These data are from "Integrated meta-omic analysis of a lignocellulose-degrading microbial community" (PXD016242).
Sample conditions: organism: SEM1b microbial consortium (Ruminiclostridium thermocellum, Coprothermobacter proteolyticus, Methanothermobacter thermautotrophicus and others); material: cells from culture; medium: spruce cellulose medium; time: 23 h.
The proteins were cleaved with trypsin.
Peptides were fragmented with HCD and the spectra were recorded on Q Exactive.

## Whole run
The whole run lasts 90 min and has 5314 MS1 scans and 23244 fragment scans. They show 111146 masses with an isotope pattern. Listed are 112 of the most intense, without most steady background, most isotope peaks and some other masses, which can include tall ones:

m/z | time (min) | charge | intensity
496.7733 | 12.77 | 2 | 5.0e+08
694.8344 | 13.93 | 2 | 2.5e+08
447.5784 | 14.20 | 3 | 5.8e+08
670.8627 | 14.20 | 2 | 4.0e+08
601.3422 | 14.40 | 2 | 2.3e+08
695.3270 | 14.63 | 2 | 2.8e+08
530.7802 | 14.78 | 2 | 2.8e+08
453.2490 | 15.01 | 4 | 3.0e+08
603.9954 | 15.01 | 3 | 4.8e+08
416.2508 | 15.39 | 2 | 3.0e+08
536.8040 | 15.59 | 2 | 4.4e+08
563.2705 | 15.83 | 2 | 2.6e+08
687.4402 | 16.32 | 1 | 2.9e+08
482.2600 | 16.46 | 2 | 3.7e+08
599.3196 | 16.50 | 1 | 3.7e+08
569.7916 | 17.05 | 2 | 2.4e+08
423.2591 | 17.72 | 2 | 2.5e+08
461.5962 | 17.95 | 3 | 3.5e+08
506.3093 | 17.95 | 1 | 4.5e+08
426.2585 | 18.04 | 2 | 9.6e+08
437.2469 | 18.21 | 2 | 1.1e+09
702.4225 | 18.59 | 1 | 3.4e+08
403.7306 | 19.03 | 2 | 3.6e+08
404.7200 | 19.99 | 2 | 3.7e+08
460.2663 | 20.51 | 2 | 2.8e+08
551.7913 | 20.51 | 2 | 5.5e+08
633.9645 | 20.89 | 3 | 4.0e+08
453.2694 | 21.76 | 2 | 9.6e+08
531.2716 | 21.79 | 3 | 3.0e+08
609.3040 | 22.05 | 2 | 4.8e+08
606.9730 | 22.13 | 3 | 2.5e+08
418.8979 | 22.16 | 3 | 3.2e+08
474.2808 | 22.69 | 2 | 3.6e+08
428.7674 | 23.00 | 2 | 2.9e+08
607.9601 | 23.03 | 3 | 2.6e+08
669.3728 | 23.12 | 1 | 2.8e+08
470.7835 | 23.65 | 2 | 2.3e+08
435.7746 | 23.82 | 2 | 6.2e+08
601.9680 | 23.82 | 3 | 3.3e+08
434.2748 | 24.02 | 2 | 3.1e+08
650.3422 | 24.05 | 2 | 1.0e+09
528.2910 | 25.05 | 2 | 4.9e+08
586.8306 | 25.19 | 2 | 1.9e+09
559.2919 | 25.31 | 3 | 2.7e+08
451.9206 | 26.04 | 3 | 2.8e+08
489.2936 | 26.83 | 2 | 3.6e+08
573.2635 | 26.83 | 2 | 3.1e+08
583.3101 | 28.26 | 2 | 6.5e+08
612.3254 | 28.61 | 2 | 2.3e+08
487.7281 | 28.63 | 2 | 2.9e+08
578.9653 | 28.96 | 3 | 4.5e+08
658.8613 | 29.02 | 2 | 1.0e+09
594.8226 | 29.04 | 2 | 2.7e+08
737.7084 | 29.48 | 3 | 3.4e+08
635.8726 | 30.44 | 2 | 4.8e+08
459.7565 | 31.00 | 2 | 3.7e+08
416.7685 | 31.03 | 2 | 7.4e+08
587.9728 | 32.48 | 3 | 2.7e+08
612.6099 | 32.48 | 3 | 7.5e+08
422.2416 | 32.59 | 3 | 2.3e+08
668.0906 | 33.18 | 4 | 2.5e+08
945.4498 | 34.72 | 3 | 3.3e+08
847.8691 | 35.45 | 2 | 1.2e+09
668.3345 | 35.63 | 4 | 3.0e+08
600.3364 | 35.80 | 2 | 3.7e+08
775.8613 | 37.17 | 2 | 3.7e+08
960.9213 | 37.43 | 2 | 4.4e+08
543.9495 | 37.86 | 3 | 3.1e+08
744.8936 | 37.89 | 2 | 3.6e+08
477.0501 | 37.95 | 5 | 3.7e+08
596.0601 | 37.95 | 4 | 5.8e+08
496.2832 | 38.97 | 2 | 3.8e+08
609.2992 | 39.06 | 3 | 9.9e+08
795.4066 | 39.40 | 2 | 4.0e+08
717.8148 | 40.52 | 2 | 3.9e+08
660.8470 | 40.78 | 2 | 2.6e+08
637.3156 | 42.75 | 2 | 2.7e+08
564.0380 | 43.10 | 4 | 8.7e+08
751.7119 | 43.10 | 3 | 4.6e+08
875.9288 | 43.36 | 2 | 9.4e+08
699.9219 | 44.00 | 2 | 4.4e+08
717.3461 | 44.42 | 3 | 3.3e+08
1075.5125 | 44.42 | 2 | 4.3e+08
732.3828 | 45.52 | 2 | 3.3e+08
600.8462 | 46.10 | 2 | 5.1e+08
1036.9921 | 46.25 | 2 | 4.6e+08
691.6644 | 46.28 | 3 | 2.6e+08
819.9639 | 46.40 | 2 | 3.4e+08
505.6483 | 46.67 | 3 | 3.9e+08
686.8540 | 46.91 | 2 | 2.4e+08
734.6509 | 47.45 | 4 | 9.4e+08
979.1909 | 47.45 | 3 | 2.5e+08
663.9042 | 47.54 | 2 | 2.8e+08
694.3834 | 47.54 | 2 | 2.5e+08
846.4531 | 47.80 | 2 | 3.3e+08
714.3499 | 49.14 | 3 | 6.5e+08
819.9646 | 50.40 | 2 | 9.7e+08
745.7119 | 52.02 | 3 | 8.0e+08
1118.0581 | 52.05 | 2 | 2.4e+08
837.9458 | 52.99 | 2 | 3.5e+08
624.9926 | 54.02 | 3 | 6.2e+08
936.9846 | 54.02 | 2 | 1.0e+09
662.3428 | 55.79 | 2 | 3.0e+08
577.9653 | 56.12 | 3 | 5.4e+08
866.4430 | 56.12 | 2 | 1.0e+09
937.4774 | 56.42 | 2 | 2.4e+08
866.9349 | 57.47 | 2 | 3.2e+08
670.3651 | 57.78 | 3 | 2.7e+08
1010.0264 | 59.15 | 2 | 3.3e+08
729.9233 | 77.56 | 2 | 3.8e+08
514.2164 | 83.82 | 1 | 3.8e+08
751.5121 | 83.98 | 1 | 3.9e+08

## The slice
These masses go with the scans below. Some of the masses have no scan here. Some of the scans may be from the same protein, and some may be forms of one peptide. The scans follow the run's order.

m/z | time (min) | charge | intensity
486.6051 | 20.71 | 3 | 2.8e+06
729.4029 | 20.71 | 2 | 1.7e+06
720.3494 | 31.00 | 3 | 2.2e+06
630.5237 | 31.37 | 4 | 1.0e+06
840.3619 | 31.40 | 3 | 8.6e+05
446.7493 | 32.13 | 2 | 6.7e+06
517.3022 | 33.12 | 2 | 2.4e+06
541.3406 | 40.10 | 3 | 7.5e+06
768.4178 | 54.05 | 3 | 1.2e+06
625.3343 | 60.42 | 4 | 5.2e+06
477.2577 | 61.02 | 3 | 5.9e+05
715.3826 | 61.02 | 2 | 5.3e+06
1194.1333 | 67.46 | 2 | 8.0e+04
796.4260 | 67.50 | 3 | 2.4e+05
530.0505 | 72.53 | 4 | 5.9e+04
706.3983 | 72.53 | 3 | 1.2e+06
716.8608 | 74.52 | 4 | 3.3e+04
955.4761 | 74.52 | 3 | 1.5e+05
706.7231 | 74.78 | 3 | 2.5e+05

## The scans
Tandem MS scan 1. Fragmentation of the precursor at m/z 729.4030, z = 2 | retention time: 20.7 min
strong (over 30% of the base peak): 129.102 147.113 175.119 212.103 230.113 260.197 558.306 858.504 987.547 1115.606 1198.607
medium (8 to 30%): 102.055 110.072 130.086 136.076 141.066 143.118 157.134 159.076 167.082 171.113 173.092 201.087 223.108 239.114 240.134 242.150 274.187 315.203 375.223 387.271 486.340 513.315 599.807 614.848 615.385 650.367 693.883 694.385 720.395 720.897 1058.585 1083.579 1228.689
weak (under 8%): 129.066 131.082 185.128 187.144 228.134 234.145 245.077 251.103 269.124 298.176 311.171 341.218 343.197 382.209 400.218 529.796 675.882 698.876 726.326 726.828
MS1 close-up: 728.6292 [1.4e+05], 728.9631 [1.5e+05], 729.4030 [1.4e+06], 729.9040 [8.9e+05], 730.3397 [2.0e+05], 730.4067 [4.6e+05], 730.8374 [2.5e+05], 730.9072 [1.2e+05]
Shortlist: {"ASALGAEKDEVIVR": 0.99}
Protein: Arginine--tRNA ligase (argS, A3DGS4, Acetivibrio thermocellus)
Assignments: imm(E) at 102.06 | internal GA at 129.07 | a2 at 131.08 | b2-H2O at 141.07 | internal LG-CO at 143.12 | internal AL-CO at 157.13 | b2 at 159.08 | internal LG at 171.11 | internal AE-CO at 173.09 | y1 at 175.12 | internal AL at 185.13 | internal AE at 201.09 | b3-H2O at 212.10 | b3 at 230.11 | internal ALG at 242.15 | internal DE at 245.08 | y2 at 274.19 | a4 at 315.20 | b4 at 343.20 | b5-H2O at 382.21 | y3 at 387.27 | b5 at 400.22 | y4 at 486.34 | y9 2+ at 529.80 | y10 2+ at 558.31 | y11 2+ at 614.85 | y5 at 615.39 | y12 2+ at 650.37 | y13 2+ at 693.88 | y13 2+ isotope at 694.39 | precursor-H2O 2+ at 720.40 | precursor-H2O 2+ isotope at 720.90 | y7 at 858.50 | y8 at 987.55 | y9 at 1058.59 | y10 at 1115.61 | y11 at 1228.69

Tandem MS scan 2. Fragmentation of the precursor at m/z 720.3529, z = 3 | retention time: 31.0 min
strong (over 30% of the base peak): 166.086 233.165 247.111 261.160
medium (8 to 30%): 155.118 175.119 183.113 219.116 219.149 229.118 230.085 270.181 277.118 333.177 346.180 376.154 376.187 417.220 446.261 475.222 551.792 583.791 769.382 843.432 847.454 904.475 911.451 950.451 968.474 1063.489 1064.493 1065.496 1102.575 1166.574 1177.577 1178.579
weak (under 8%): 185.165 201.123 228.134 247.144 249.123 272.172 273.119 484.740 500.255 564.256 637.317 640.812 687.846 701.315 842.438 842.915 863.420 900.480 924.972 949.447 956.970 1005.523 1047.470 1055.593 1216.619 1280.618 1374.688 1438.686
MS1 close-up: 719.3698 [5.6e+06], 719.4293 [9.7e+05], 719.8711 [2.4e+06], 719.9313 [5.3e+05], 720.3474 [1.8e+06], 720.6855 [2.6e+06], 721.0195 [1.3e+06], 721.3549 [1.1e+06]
Shortlist: {"VM[Oxidation]VEFVSANPTGPLHM[Oxidation]GNAR": 0.99}
Protein: Arginine--tRNA ligase (argS, A3DGS4, Acetivibrio thermocellus)
Assignments: y1 at 175.12 | b2-CH4SO at 183.11 | a2 at 219.12 | b2 at 247.11 | internal SAN at 273.12 | b3 at 346.18 | internal M[Oxidation]VE at 376.15 | internal VEF at 376.19 | y4 at 417.22 | b4 at 475.22 | y9 2+ at 484.74 | y5-CH4SO at 500.26 | y11-CH4SO 2+ at 551.79 | y5 at 564.26 | y11 2+ at 583.79 | y6-CH4SO at 637.32 | y12 2+ at 640.81 | y6 at 701.32 | y15 2+ at 769.38 | y16 2+ at 842.92 | y8-CH4SO at 847.45 | y9-CH4SO at 904.48 | y8 at 911.45 | y18-CH4SO 2+ at 924.97 | y18 2+ at 956.97 | y9 at 968.47 | y10-CH4SO at 1005.52 | y11-CH4SO at 1102.58 | y11 at 1166.57 | y12-CH4SO at 1216.62 | y12 at 1280.62 | y14-CH4SO at 1374.69 | y14 at 1438.69

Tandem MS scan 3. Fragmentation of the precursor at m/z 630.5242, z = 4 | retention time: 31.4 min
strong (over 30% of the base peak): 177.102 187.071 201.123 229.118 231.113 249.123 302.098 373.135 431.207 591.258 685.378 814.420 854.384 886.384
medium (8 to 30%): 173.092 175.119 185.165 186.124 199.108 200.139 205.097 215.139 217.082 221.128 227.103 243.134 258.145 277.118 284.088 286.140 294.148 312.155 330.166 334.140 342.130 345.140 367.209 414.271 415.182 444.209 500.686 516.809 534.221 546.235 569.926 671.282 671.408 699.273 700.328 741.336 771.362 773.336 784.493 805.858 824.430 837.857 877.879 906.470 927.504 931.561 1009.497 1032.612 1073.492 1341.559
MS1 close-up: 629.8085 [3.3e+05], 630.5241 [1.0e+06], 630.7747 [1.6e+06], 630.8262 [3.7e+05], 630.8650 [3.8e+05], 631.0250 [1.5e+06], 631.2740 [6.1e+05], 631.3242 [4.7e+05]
Shortlist: {"GEDAVEFPEDGYHGEDIIDHM[Oxidation]K": 0.99}
Protein: Arginine--tRNA ligase (argS, A3DGS4, Acetivibrio thermocellus)
Assignments: b2 at 187.07 | y2-NH3 at 277.12 | b3-H2O at 284.09 | internal DAV at 286.14 | y2 at 294.15 | b3 at 302.10 | y5 2+ at 330.17 | internal PED at 342.13 | a4 at 345.14 | y3-CH4SO at 367.21 | b4 at 373.14 | internal EDAV at 415.18 | y3 at 431.21 | y4 at 546.24 | y15 3+ at 591.26 | internal PEDGYH at 699.27 | y13-CH4SO 2+ at 741.34 | y13 2+ at 773.34 | y14-CH4SO 2+ at 805.86 | y14 2+ at 837.86 | y15-CH4SO 2+ at 854.38 | y15 2+ at 886.38 | y9-CH4SO at 1009.50 | y9 at 1073.49

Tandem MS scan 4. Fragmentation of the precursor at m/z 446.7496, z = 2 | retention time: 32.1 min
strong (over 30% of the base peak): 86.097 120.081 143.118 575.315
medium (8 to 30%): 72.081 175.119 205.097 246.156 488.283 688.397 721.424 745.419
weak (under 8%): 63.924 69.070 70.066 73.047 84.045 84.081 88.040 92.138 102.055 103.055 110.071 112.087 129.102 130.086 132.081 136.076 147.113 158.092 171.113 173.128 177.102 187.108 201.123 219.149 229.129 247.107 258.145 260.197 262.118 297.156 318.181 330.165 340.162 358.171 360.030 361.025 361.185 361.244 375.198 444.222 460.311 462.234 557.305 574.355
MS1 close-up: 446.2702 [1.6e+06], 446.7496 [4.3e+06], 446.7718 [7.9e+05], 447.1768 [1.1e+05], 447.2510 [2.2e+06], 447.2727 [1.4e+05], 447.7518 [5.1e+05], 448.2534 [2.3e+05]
Shortlist: {"FGISLEAR": 0.98}
Protein: Arginine--tRNA ligase (argS, A3DGS4, Acetivibrio thermocellus)
Assignments: imm(E-H2O) at 84.05 | imm(L/I) at 86.10 | imm(E) at 102.06 | imm(R-NH3) at 112.09 | imm(F) at 120.08 | internal GI-CO at 143.12 | y1-NH3 at 158.09 | internal GI at 171.11 | internal IS-CO at 173.13 | y1 at 175.12 | a2 at 177.10 | internal IS at 201.12 | b2 at 205.10 | y2-NH3 at 229.13 | y2 at 246.16 | internal GIS at 258.15 | b3 at 318.18 | internal SLE at 330.17 | y3-NH3 at 358.17 | y3 at 375.20 | y4 at 488.28 | y5-H2O at 557.31 | y5 at 575.32 | y6 at 688.40 | y7 at 745.42

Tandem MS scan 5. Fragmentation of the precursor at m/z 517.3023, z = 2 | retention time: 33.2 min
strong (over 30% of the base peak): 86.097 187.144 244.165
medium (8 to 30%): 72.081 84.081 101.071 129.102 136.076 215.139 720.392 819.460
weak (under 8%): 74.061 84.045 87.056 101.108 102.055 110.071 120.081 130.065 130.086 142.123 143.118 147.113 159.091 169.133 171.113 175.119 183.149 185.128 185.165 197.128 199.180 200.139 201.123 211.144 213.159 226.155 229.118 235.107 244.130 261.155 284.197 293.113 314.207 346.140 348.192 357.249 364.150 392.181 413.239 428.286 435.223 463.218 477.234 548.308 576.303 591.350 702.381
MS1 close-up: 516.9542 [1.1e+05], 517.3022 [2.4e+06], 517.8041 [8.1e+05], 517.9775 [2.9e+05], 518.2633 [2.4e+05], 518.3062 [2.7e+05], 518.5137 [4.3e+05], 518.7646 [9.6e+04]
Shortlist: {"TLVEYALPK": 0.99}
Protein: Arginine--tRNA ligase (argS, A3DGS4, Acetivibrio thermocellus)
Assignments: imm(V) at 72.08 | a1 at 74.06 | imm(E-H2O) at 84.05 | imm(K-NH3) at 84.08 | imm(L/I) at 86.10 | imm(K) at 101.11 | imm(E) at 102.06 | y1-H2O at 129.10 | y1-NH3 at 130.09 | imm(Y) at 136.08 | y1 at 147.11 | internal LP-CO at 183.15 | internal AL at 185.13 | internal LV-CO at 185.17 | a2 at 187.14 | b2-H2O at 197.13 | internal VE-CO at 201.12 | internal LP at 211.14 | internal LV at 213.16 | b2 at 215.14 | y2-H2O at 226.16 | internal VE at 229.12 | internal YA at 235.11 | y2 at 244.17 | internal EY at 293.11 | b3 at 314.21 | internal EYA-H2O at 346.14 | internal YAL at 348.19 | y3 at 357.25 | internal EYA at 364.15 | internal VEY at 392.18 | y4 at 428.29 | internal VEYA at 463.22 | internal EYAL at 477.23 | y5 at 591.35 | y6-H2O at 702.38 | y6 at 720.39 | y7 at 819.46

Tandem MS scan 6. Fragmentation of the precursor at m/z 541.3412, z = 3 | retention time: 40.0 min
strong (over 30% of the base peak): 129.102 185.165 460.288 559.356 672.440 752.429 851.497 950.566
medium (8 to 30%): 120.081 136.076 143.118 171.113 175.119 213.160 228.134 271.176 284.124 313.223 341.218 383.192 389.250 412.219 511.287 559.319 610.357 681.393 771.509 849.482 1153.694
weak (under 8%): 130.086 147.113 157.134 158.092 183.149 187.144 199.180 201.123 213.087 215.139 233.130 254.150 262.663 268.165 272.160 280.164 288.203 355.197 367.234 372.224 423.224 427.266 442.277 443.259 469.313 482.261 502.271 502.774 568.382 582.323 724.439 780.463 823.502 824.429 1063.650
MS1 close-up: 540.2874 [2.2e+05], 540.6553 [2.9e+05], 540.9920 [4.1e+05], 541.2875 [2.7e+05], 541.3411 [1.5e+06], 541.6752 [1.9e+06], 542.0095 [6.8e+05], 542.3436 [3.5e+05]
Shortlist: {"LAGVKPDAVIIVATVR": 0.25, "LAGVKPDAVIVIATVR": 0.15}
The peaks leave doubt about the order of one residue pair.
Assignments (first sequence): a2 at 157.13 | y1-NH3 at 158.09 | y1 at 175.12 | internal AGV at 228.13 | internal VAT-H2O at 254.15 | internal VAT at 272.16 | internal PDA at 284.12 | a4 at 313.22 | b4 at 341.22 | internal PDAV at 383.19 | internal KPDA at 412.22 | b5 at 469.31 | b7 at 681.39 | a8 at 724.44 | b8 at 752.43 | y7 at 771.51 | a9 at 823.50 | b9 at 851.50 | y11 at 1153.69

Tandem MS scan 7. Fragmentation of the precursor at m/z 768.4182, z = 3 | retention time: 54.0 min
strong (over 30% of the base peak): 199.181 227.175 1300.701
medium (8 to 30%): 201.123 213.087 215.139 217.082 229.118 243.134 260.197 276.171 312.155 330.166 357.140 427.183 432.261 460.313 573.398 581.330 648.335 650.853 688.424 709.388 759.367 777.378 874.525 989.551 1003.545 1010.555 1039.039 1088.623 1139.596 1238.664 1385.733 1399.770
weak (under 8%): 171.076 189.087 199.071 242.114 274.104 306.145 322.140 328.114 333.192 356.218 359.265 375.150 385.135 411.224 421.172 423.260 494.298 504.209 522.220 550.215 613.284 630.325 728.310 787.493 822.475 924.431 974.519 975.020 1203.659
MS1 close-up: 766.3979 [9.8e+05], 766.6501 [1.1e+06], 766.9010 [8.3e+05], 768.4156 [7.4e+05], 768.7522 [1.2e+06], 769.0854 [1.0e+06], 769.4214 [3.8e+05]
Shortlist: {"LLESEGFKVPDVDSVDLTVLK": 0.99}
Protein: Arginine--tRNA ligase (argS, A3DGS4, Acetivibrio thermocellus)
Assignments: internal ES-CO at 189.09 | internal ES-H2O at 199.07 | a2 at 199.18 | internal TV at 201.12 | internal PD at 213.09 | internal LT at 215.14 | internal ES at 217.08 | b2 at 227.18 | internal DL at 229.12 | internal LE at 243.13 | y2 at 260.20 | internal SEG at 274.10 | internal FK at 276.17 | internal VPD at 312.16 | internal LES at 330.17 | internal GFK at 333.19 | b3 at 356.22 | y3 at 359.27 | internal VPDV at 411.22 | internal SEGF at 421.17 | internal PDVD at 427.18 | internal GFKV at 432.26 | y4 at 460.31 | y5 at 573.40 | internal PDVDSV at 613.28 | y12 2+ at 650.85 | y6 at 688.42 | y7 at 787.49 | y8 at 874.53 | y18 2+ at 974.52 | y18 2+ isotope at 975.02 | y9 at 989.55 | b9 at 1003.55 | y19 2+ at 1039.04 | y10 at 1088.62 | y12 at 1300.70 | y13 at 1399.77

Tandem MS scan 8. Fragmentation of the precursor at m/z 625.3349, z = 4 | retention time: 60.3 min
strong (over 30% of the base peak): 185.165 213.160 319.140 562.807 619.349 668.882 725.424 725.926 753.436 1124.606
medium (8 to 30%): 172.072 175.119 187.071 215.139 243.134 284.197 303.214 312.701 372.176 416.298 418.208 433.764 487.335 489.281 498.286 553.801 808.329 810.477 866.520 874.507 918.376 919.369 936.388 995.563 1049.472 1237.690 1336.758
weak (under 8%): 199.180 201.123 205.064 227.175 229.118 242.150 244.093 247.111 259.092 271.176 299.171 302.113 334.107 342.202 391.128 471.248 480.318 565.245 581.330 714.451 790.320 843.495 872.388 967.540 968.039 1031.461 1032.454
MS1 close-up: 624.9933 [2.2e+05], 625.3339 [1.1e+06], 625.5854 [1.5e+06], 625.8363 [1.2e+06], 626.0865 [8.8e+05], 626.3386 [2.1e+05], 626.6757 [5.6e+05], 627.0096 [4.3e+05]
Shortlist: {"NGFVM[Oxidation]GEGAGILVLEELEHALKR": 0.75}
Assignments: b2 at 172.07 | y1 at 175.12 | internal LV-CO at 185.17 | internal GE at 187.07 | internal IL-CO at 199.18 | internal M[Oxidation]G at 205.06 | internal LV at 213.16 | internal LE-CO at 215.14 | internal IL at 227.18 | internal AGI at 242.15 | internal LE at 243.13 | internal GEG at 244.09 | internal VM[Oxidation] at 247.11 | internal EE at 259.09 | internal GIL at 284.20 | internal GAGI at 299.17 | b3-NH3 at 302.11 | y2 at 303.21 | y5 2+ at 312.70 | b3 at 319.14 | internal M[Oxidation]GE at 334.11 | internal VLE at 342.20 | internal LEE at 372.18 | internal M[Oxidation]GEG at 391.13 | y3 at 416.30 | b4 at 418.21 | y7 2+ at 433.76 | internal VLEE at 471.25 | y4 at 487.34 | y8-H2O 2+ at 489.28 | y8 2+ at 498.29 | y9-H2O 2+ at 553.80 | y9 2+ at 562.81 | b5 at 565.25 | y10 2+ at 619.35 | y11 2+ at 668.88 | y12 2+ at 725.42 | y12 2+ isotope at 725.93 | y6 at 753.44 | b8-H2O at 790.32 | b8 at 808.33 | y14 2+ at 810.48 | y7 at 866.52 | b10-CH4SO at 872.39 | y16 2+ at 874.51 | b10-H2O at 918.38 | b10-NH3 at 919.37 | b10 at 936.39 | y18 2+ at 967.54 | y18 2+ isotope at 968.04 | y8 at 995.56 | b11-H2O at 1031.46 | b11-NH3 at 1032.45 | b11 at 1049.47 | y9 at 1124.61 | y10 at 1237.69 | y11 at 1336.76

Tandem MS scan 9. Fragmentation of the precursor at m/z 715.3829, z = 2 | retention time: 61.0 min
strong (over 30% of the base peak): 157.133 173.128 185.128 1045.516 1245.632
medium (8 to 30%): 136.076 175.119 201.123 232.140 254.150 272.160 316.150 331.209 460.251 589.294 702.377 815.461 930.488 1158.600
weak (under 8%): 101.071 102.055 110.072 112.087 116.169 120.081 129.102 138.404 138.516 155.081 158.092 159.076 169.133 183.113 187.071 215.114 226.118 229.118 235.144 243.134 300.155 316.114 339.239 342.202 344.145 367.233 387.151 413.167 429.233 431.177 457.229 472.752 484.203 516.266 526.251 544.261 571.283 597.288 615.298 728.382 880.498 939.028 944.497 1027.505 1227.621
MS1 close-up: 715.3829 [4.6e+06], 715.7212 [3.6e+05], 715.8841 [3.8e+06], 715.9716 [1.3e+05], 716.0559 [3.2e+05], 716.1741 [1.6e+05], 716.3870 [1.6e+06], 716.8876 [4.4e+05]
Shortlist: {"AISLDDLLEEVGR": 0.99}
Protein: Arginine--tRNA ligase (argS, A3DGS4, Acetivibrio thermocellus)
Assignments: imm(E) at 102.06 | imm(R-NH3) at 112.09 | a2 at 157.13 | y1-NH3 at 158.09 | internal IS-CO at 173.13 | y1 at 175.12 | internal IS-H2O at 183.11 | b2 at 185.13 | internal IS at 201.12 | y2-NH3 at 215.11 | internal LD at 229.12 | y2 at 232.14 | internal LE at 243.13 | b3-H2O at 254.15 | b3 at 272.16 | internal SLD at 316.15 | y3 at 331.21 | internal DLL at 342.20 | internal LDD at 344.15 | b4-H2O at 367.23 | internal ISLD at 429.23 | internal SLDD at 431.18 | internal LDDL at 457.23 | y4 at 460.25 | y5-H2O at 571.28 | y5 at 589.29 | b6-H2O at 597.29 | b6 at 615.30 | y6 at 702.38 | b7 at 728.38 | y7 at 815.46 | y8 at 930.49 | y9-H2O at 1027.51 | y9 at 1045.52 | y10 at 1158.60 | y11-H2O at 1227.62 | y11 at 1245.63

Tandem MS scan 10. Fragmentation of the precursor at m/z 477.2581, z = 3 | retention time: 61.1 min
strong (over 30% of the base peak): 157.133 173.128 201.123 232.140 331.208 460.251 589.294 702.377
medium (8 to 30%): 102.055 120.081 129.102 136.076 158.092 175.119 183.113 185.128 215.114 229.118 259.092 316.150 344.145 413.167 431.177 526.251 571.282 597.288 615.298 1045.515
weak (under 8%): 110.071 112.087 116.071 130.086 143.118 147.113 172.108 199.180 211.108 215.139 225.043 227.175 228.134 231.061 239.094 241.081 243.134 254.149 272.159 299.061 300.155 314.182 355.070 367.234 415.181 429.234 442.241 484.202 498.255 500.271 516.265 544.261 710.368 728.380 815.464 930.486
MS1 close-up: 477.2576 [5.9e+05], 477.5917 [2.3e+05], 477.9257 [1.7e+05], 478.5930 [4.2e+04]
Same neutral mass as scan 9, in a different charge state and at about the same time. Recurring here: that scan's y2, y3, y4, y5, y6, y7, y8 and y9.
Shortlist: {"AISLDDLLEEVGR": 0.99}
Protein: Arginine--tRNA ligase (argS, A3DGS4, Acetivibrio thermocellus)
Assignments: imm(E) at 102.06 | imm(R-NH3) at 112.09 | a2 at 157.13 | y1-NH3 at 158.09 | internal IS-CO at 173.13 | y1 at 175.12 | internal IS-H2O at 183.11 | b2 at 185.13 | internal LL-CO at 199.18 | internal IS at 201.12 | y2-NH3 at 215.11 | internal LE-CO at 215.14 | internal LL at 227.18 | internal LD at 229.12 | internal DD at 231.06 | y2 at 232.14 | internal EE-H2O at 241.08 | internal LE at 243.13 | b3-H2O at 254.15 | internal EE at 259.09 | b3 at 272.16 | y3-NH3 at 314.18 | internal SLD at 316.15 | y3 at 331.21 | internal LDD at 344.15 | b4-H2O at 367.23 | internal EEVG at 415.18 | internal ISLD at 429.23 | internal SLDD at 431.18 | y4-H2O at 442.24 | y4 at 460.25 | b5 at 500.27 | y5-H2O at 571.28 | y5 at 589.29 | b6-H2O at 597.29 | b6 at 615.30 | y6 at 702.38 | b7-H2O at 710.37 | b7 at 728.38 | y7 at 815.46 | y8 at 930.49 | y9 at 1045.52

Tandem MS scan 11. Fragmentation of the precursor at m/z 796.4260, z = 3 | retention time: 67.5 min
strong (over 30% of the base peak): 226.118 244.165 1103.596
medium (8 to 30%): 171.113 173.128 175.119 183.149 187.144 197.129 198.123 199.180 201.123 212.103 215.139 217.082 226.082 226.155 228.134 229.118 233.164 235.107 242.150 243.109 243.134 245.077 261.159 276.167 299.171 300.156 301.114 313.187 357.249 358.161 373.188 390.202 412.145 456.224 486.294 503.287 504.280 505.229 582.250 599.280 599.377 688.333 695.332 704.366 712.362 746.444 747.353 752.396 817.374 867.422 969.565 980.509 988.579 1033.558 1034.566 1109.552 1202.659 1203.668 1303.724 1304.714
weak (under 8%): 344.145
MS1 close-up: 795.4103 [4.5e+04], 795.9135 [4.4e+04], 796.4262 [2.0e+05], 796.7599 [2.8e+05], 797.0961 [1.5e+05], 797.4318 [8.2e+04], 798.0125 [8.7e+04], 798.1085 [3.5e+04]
Shortlist: {"AVQNGELPQFTVDELFIEIPK": 0.99}
Protein: Arginine--tRNA ligase (argS, A3DGS4, Acetivibrio thermocellus)
Assignments: b2 at 171.11 | y2-H2O at 226.16 | y2 at 244.17 | b3 at 299.17 | internal GEL at 300.16 | internal NGE at 301.11 | internal VDE at 344.15 | y3 at 357.25 | internal DEL at 358.16 | internal PQF at 373.19 | internal ELF at 390.20 | y4 at 486.29 | internal ELFI at 503.29 | internal DELF at 505.23 | b6-NH3 at 582.25 | b6 at 599.28 | y5 at 599.38 | internal PQFTVD at 688.33 | b7-NH3 at 695.33 | b7 at 712.36 | y6 at 746.44 | y8 at 988.58 | y9 at 1103.60 | y10 at 1202.66 | y10 isotope at 1203.67 | y11 at 1303.72

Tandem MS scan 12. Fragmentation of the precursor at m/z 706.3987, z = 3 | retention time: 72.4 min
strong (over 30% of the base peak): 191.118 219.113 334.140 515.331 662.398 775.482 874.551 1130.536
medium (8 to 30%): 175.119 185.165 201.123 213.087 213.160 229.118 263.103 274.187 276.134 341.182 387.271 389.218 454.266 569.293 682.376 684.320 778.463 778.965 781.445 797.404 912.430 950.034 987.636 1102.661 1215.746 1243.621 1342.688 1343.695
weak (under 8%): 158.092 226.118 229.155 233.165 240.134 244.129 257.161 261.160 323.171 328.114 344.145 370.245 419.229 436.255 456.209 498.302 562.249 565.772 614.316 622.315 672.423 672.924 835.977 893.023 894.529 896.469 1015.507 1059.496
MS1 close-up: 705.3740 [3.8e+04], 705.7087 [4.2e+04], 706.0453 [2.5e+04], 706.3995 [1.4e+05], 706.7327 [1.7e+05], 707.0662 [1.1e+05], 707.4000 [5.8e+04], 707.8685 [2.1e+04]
Shortlist: {"AFDIDPDKLDIVIFQLVR": 0.99}
Protein: Arginine--tRNA ligase (argS, A3DGS4, Acetivibrio thermocellus)
Assignments: y1-NH3 at 158.09 | y1 at 175.12 | internal IV-CO at 185.17 | a2 at 191.12 | internal DI-CO at 201.12 | internal DP at 213.09 | internal IV at 213.16 | b2 at 219.11 | internal DI at 229.12 | internal IF-CO at 233.17 | internal DK at 244.13 | y2-NH3 at 257.16 | internal IF at 261.16 | internal FD at 263.10 | y2 at 274.19 | internal FQ at 276.13 | internal DPD at 328.11 | b3 at 334.14 | internal PDK at 341.18 | internal DID at 344.15 | y3-NH3 at 370.25 | y3 at 387.27 | internal IFQ at 389.22 | internal PDKL at 454.27 | internal DPDK at 456.21 | y4-NH3 at 498.30 | y4 at 515.33 | b5 at 562.25 | b10 2+ at 565.77 | internal PDKLD at 569.29 | b11 2+ at 622.32 | y5 at 662.40 | y11 2+ at 672.42 | y11 2+ isotope at 672.92 | internal PDKLDI at 682.38 | y6 at 775.48 | y13 2+ at 778.46 | y13 2+ isotope at 778.97 | y14 2+ at 835.98 | y7 at 874.55 | y16 2+ at 950.03 | y8 at 987.64 | b9 at 1015.51 | y9 at 1102.66 | b10 at 1130.54 | y10 at 1215.75 | b11 at 1243.62 | b12 at 1342.69 | b12 isotope at 1343.70

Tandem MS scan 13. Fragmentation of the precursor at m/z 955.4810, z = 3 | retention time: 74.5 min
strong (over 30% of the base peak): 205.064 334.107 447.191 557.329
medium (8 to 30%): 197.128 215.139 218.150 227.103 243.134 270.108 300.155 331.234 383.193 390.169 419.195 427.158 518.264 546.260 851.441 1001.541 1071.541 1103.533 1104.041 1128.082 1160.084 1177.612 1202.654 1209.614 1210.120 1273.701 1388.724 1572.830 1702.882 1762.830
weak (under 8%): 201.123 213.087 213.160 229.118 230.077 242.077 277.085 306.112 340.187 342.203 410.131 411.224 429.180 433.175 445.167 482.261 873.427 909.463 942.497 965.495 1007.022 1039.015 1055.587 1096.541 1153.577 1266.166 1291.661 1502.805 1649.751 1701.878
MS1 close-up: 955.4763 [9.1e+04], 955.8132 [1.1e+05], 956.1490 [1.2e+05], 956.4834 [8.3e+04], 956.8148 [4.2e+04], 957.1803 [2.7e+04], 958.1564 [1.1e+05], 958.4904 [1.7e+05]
Shortlist: {"M[Oxidation]GEIVIEM[Oxidation]LDEAIDAFINRDPEIAK": 0.99}
Protein: Phosphate transport system regulatory protein PhoU, putative (COPRO5265_0559, B5Y817, Coprothermobacter proteolyticus)
Assignments: y2-NH3 at 201.12 | b2 at 205.06 | internal DP at 213.09 | internal IV at 213.16 | internal EI-CO at 215.14 | y2 at 218.15 | internal PE at 227.10 | internal LD at 229.12 | internal EI at 243.13 | b3-CH4SO at 270.11 | internal EM[Oxidation] at 277.09 | internal GEI at 300.16 | a3 at 306.11 | y3 at 331.23 | b3 at 334.11 | internal PEI at 340.19 | internal EIV at 342.20 | b4-CH4SO at 383.19 | internal IEM[Oxidation] at 390.17 | internal PEIA at 411.22 | a4 at 419.20 | b4-H2O at 429.18 | b4 at 447.19 | b5-CH4SO at 482.26 | a5 at 518.26 | b5 at 546.26 | y5 at 557.33 | y15 2+ at 851.44 | y8 at 942.50 | y17 2+ at 965.50 | y18-CH4SO 2+ at 1007.02 | y18 2+ at 1039.02 | y9 at 1055.59 | y19-CH4SO 2+ at 1071.54 | y19 2+ at 1103.53 | y19 2+ isotope at 1104.04 | y20-CH4SO 2+ at 1128.08 | y20 2+ at 1160.08 | y21-CH4SO 2+ at 1177.61 | y10 at 1202.65 | y21 2+ at 1209.61 | y21 2+ isotope at 1210.12 | y22 2+ at 1266.17 | y11 at 1273.70 | y12 at 1388.72 | y14 at 1572.83 | y15 at 1701.88 | y15 isotope at 1702.88

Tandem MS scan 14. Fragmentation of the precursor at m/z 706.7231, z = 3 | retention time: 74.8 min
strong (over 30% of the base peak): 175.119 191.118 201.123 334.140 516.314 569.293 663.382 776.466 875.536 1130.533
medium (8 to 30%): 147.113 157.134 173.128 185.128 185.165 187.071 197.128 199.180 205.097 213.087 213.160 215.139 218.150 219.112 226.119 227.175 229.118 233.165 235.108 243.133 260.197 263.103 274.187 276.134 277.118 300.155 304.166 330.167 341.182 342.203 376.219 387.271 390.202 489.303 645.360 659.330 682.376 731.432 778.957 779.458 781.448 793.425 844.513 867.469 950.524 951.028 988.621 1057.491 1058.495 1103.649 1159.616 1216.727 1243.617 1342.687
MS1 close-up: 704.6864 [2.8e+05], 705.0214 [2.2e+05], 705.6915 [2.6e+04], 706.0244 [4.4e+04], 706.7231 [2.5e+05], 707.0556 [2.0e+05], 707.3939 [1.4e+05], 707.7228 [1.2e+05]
Relative to scan 12, this peptide measures about 0.97 Da heavier. Shared peaks include scan 12's b2, b3, b10, b11, b12, y1, y2 and y3. Moved by the same mass: scan 12's y4 to 516.31, y5 to 663.38, y6 to 776.47, y7 to 875.54, y8 to 988.62.
Shortlist: {"AFDIDPDKLDIVIFQ[Deamidated]LVR": 0.99}
Protein: Arginine--tRNA ligase (argS, A3DGS4, Acetivibrio thermocellus)
Assignments: y1 at 175.12 | internal IV-CO at 185.17 | a2 at 191.12 | internal DI-CO at 201.12 | internal DP at 213.09 | internal IV at 213.16 | internal Q[Deamidated]L-CO at 215.14 | b2 at 219.11 | internal DI at 229.12 | internal FD-CO at 235.11 | internal Q[Deamidated]L at 243.13 | internal FD at 263.10 | y2 at 274.19 | internal FQ[Deamidated] at 277.12 | b3 at 334.14 | internal PDK at 341.18 | internal LDI at 342.20 | y3 at 387.27 | internal IFQ[Deamidated] at 390.20 | y4 at 516.31 | internal PDKLD at 569.29 | y5 at 663.38 | internal PDKLDI at 682.38 | y6 at 776.47 | y13 2+ at 778.96 | y13 2+ isotope at 779.46 | y7 at 875.54 | y16 2+ at 950.52 | y16 2+ isotope at 951.03 | y8 at 988.62 | y9 at 1103.65 | b10 at 1130.53 | y10 at 1216.73 | b11 at 1243.62 | b12 at 1342.69

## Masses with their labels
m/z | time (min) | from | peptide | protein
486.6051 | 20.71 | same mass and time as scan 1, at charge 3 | ASALGAEKDEVIVR | argS
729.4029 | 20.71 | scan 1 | ASALGAEKDEVIVR | argS
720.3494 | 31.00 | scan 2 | VM[Oxidation]VEFVSANPTGPLHM[Oxidation]GNAR | argS
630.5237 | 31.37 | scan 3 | GEDAVEFPEDGYHGEDIIDHM[Oxidation]K | argS
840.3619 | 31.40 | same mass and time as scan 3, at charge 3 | GEDAVEFPEDGYHGEDIIDHM[Oxidation]K | argS
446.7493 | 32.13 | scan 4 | FGISLEAR | argS
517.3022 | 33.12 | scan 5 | TLVEYALPK | argS
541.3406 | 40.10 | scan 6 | LAGVKPDAVIIVATVR (only a guess) | -
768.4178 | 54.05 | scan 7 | LLESEGFKVPDVDSVDLTVLK | argS
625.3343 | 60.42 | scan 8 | NGFVM[Oxidation]GEGAGILVLEELEHALKR (uncertain) | -
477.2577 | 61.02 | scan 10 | AISLDDLLEEVGR | argS
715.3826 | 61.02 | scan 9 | AISLDDLLEEVGR | argS
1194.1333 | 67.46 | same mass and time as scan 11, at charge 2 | AVQNGELPQFTVDELFIEIPK | argS
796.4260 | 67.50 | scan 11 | AVQNGELPQFTVDELFIEIPK | argS
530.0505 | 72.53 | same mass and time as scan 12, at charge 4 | AFDIDPDKLDIVIFQLVR | argS
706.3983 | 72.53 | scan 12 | AFDIDPDKLDIVIFQLVR | argS
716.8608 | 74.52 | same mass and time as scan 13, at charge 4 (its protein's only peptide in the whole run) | M[Oxidation]GEIVIEM[Oxidation]LDEAIDAFINRDPEIAK | Phosphate transport system regulatory protein PhoU, putative (B5Y817) (rests on one peptide)
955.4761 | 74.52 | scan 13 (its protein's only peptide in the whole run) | M[Oxidation]GEIVIEM[Oxidation]LDEAIDAFINRDPEIAK | Phosphate transport system regulatory protein PhoU, putative (B5Y817) (rests on one peptide)
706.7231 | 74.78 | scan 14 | AFDIDPDKLDIVIFQ[Deamidated]LVR | argS

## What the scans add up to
- Scans 1, 2, 3, 4, 5, 7, 9, 10, 11, 12 and 14: 9 peptides of Arginine--tRNA ligase (argS, A3DGS4, Acetivibrio thermocellus). These scans cover residues 23-43, 129-148, 183-190, 197-218, 239-247, 302-315, 363-380, 397-409 and 457-477 of its 564 residues.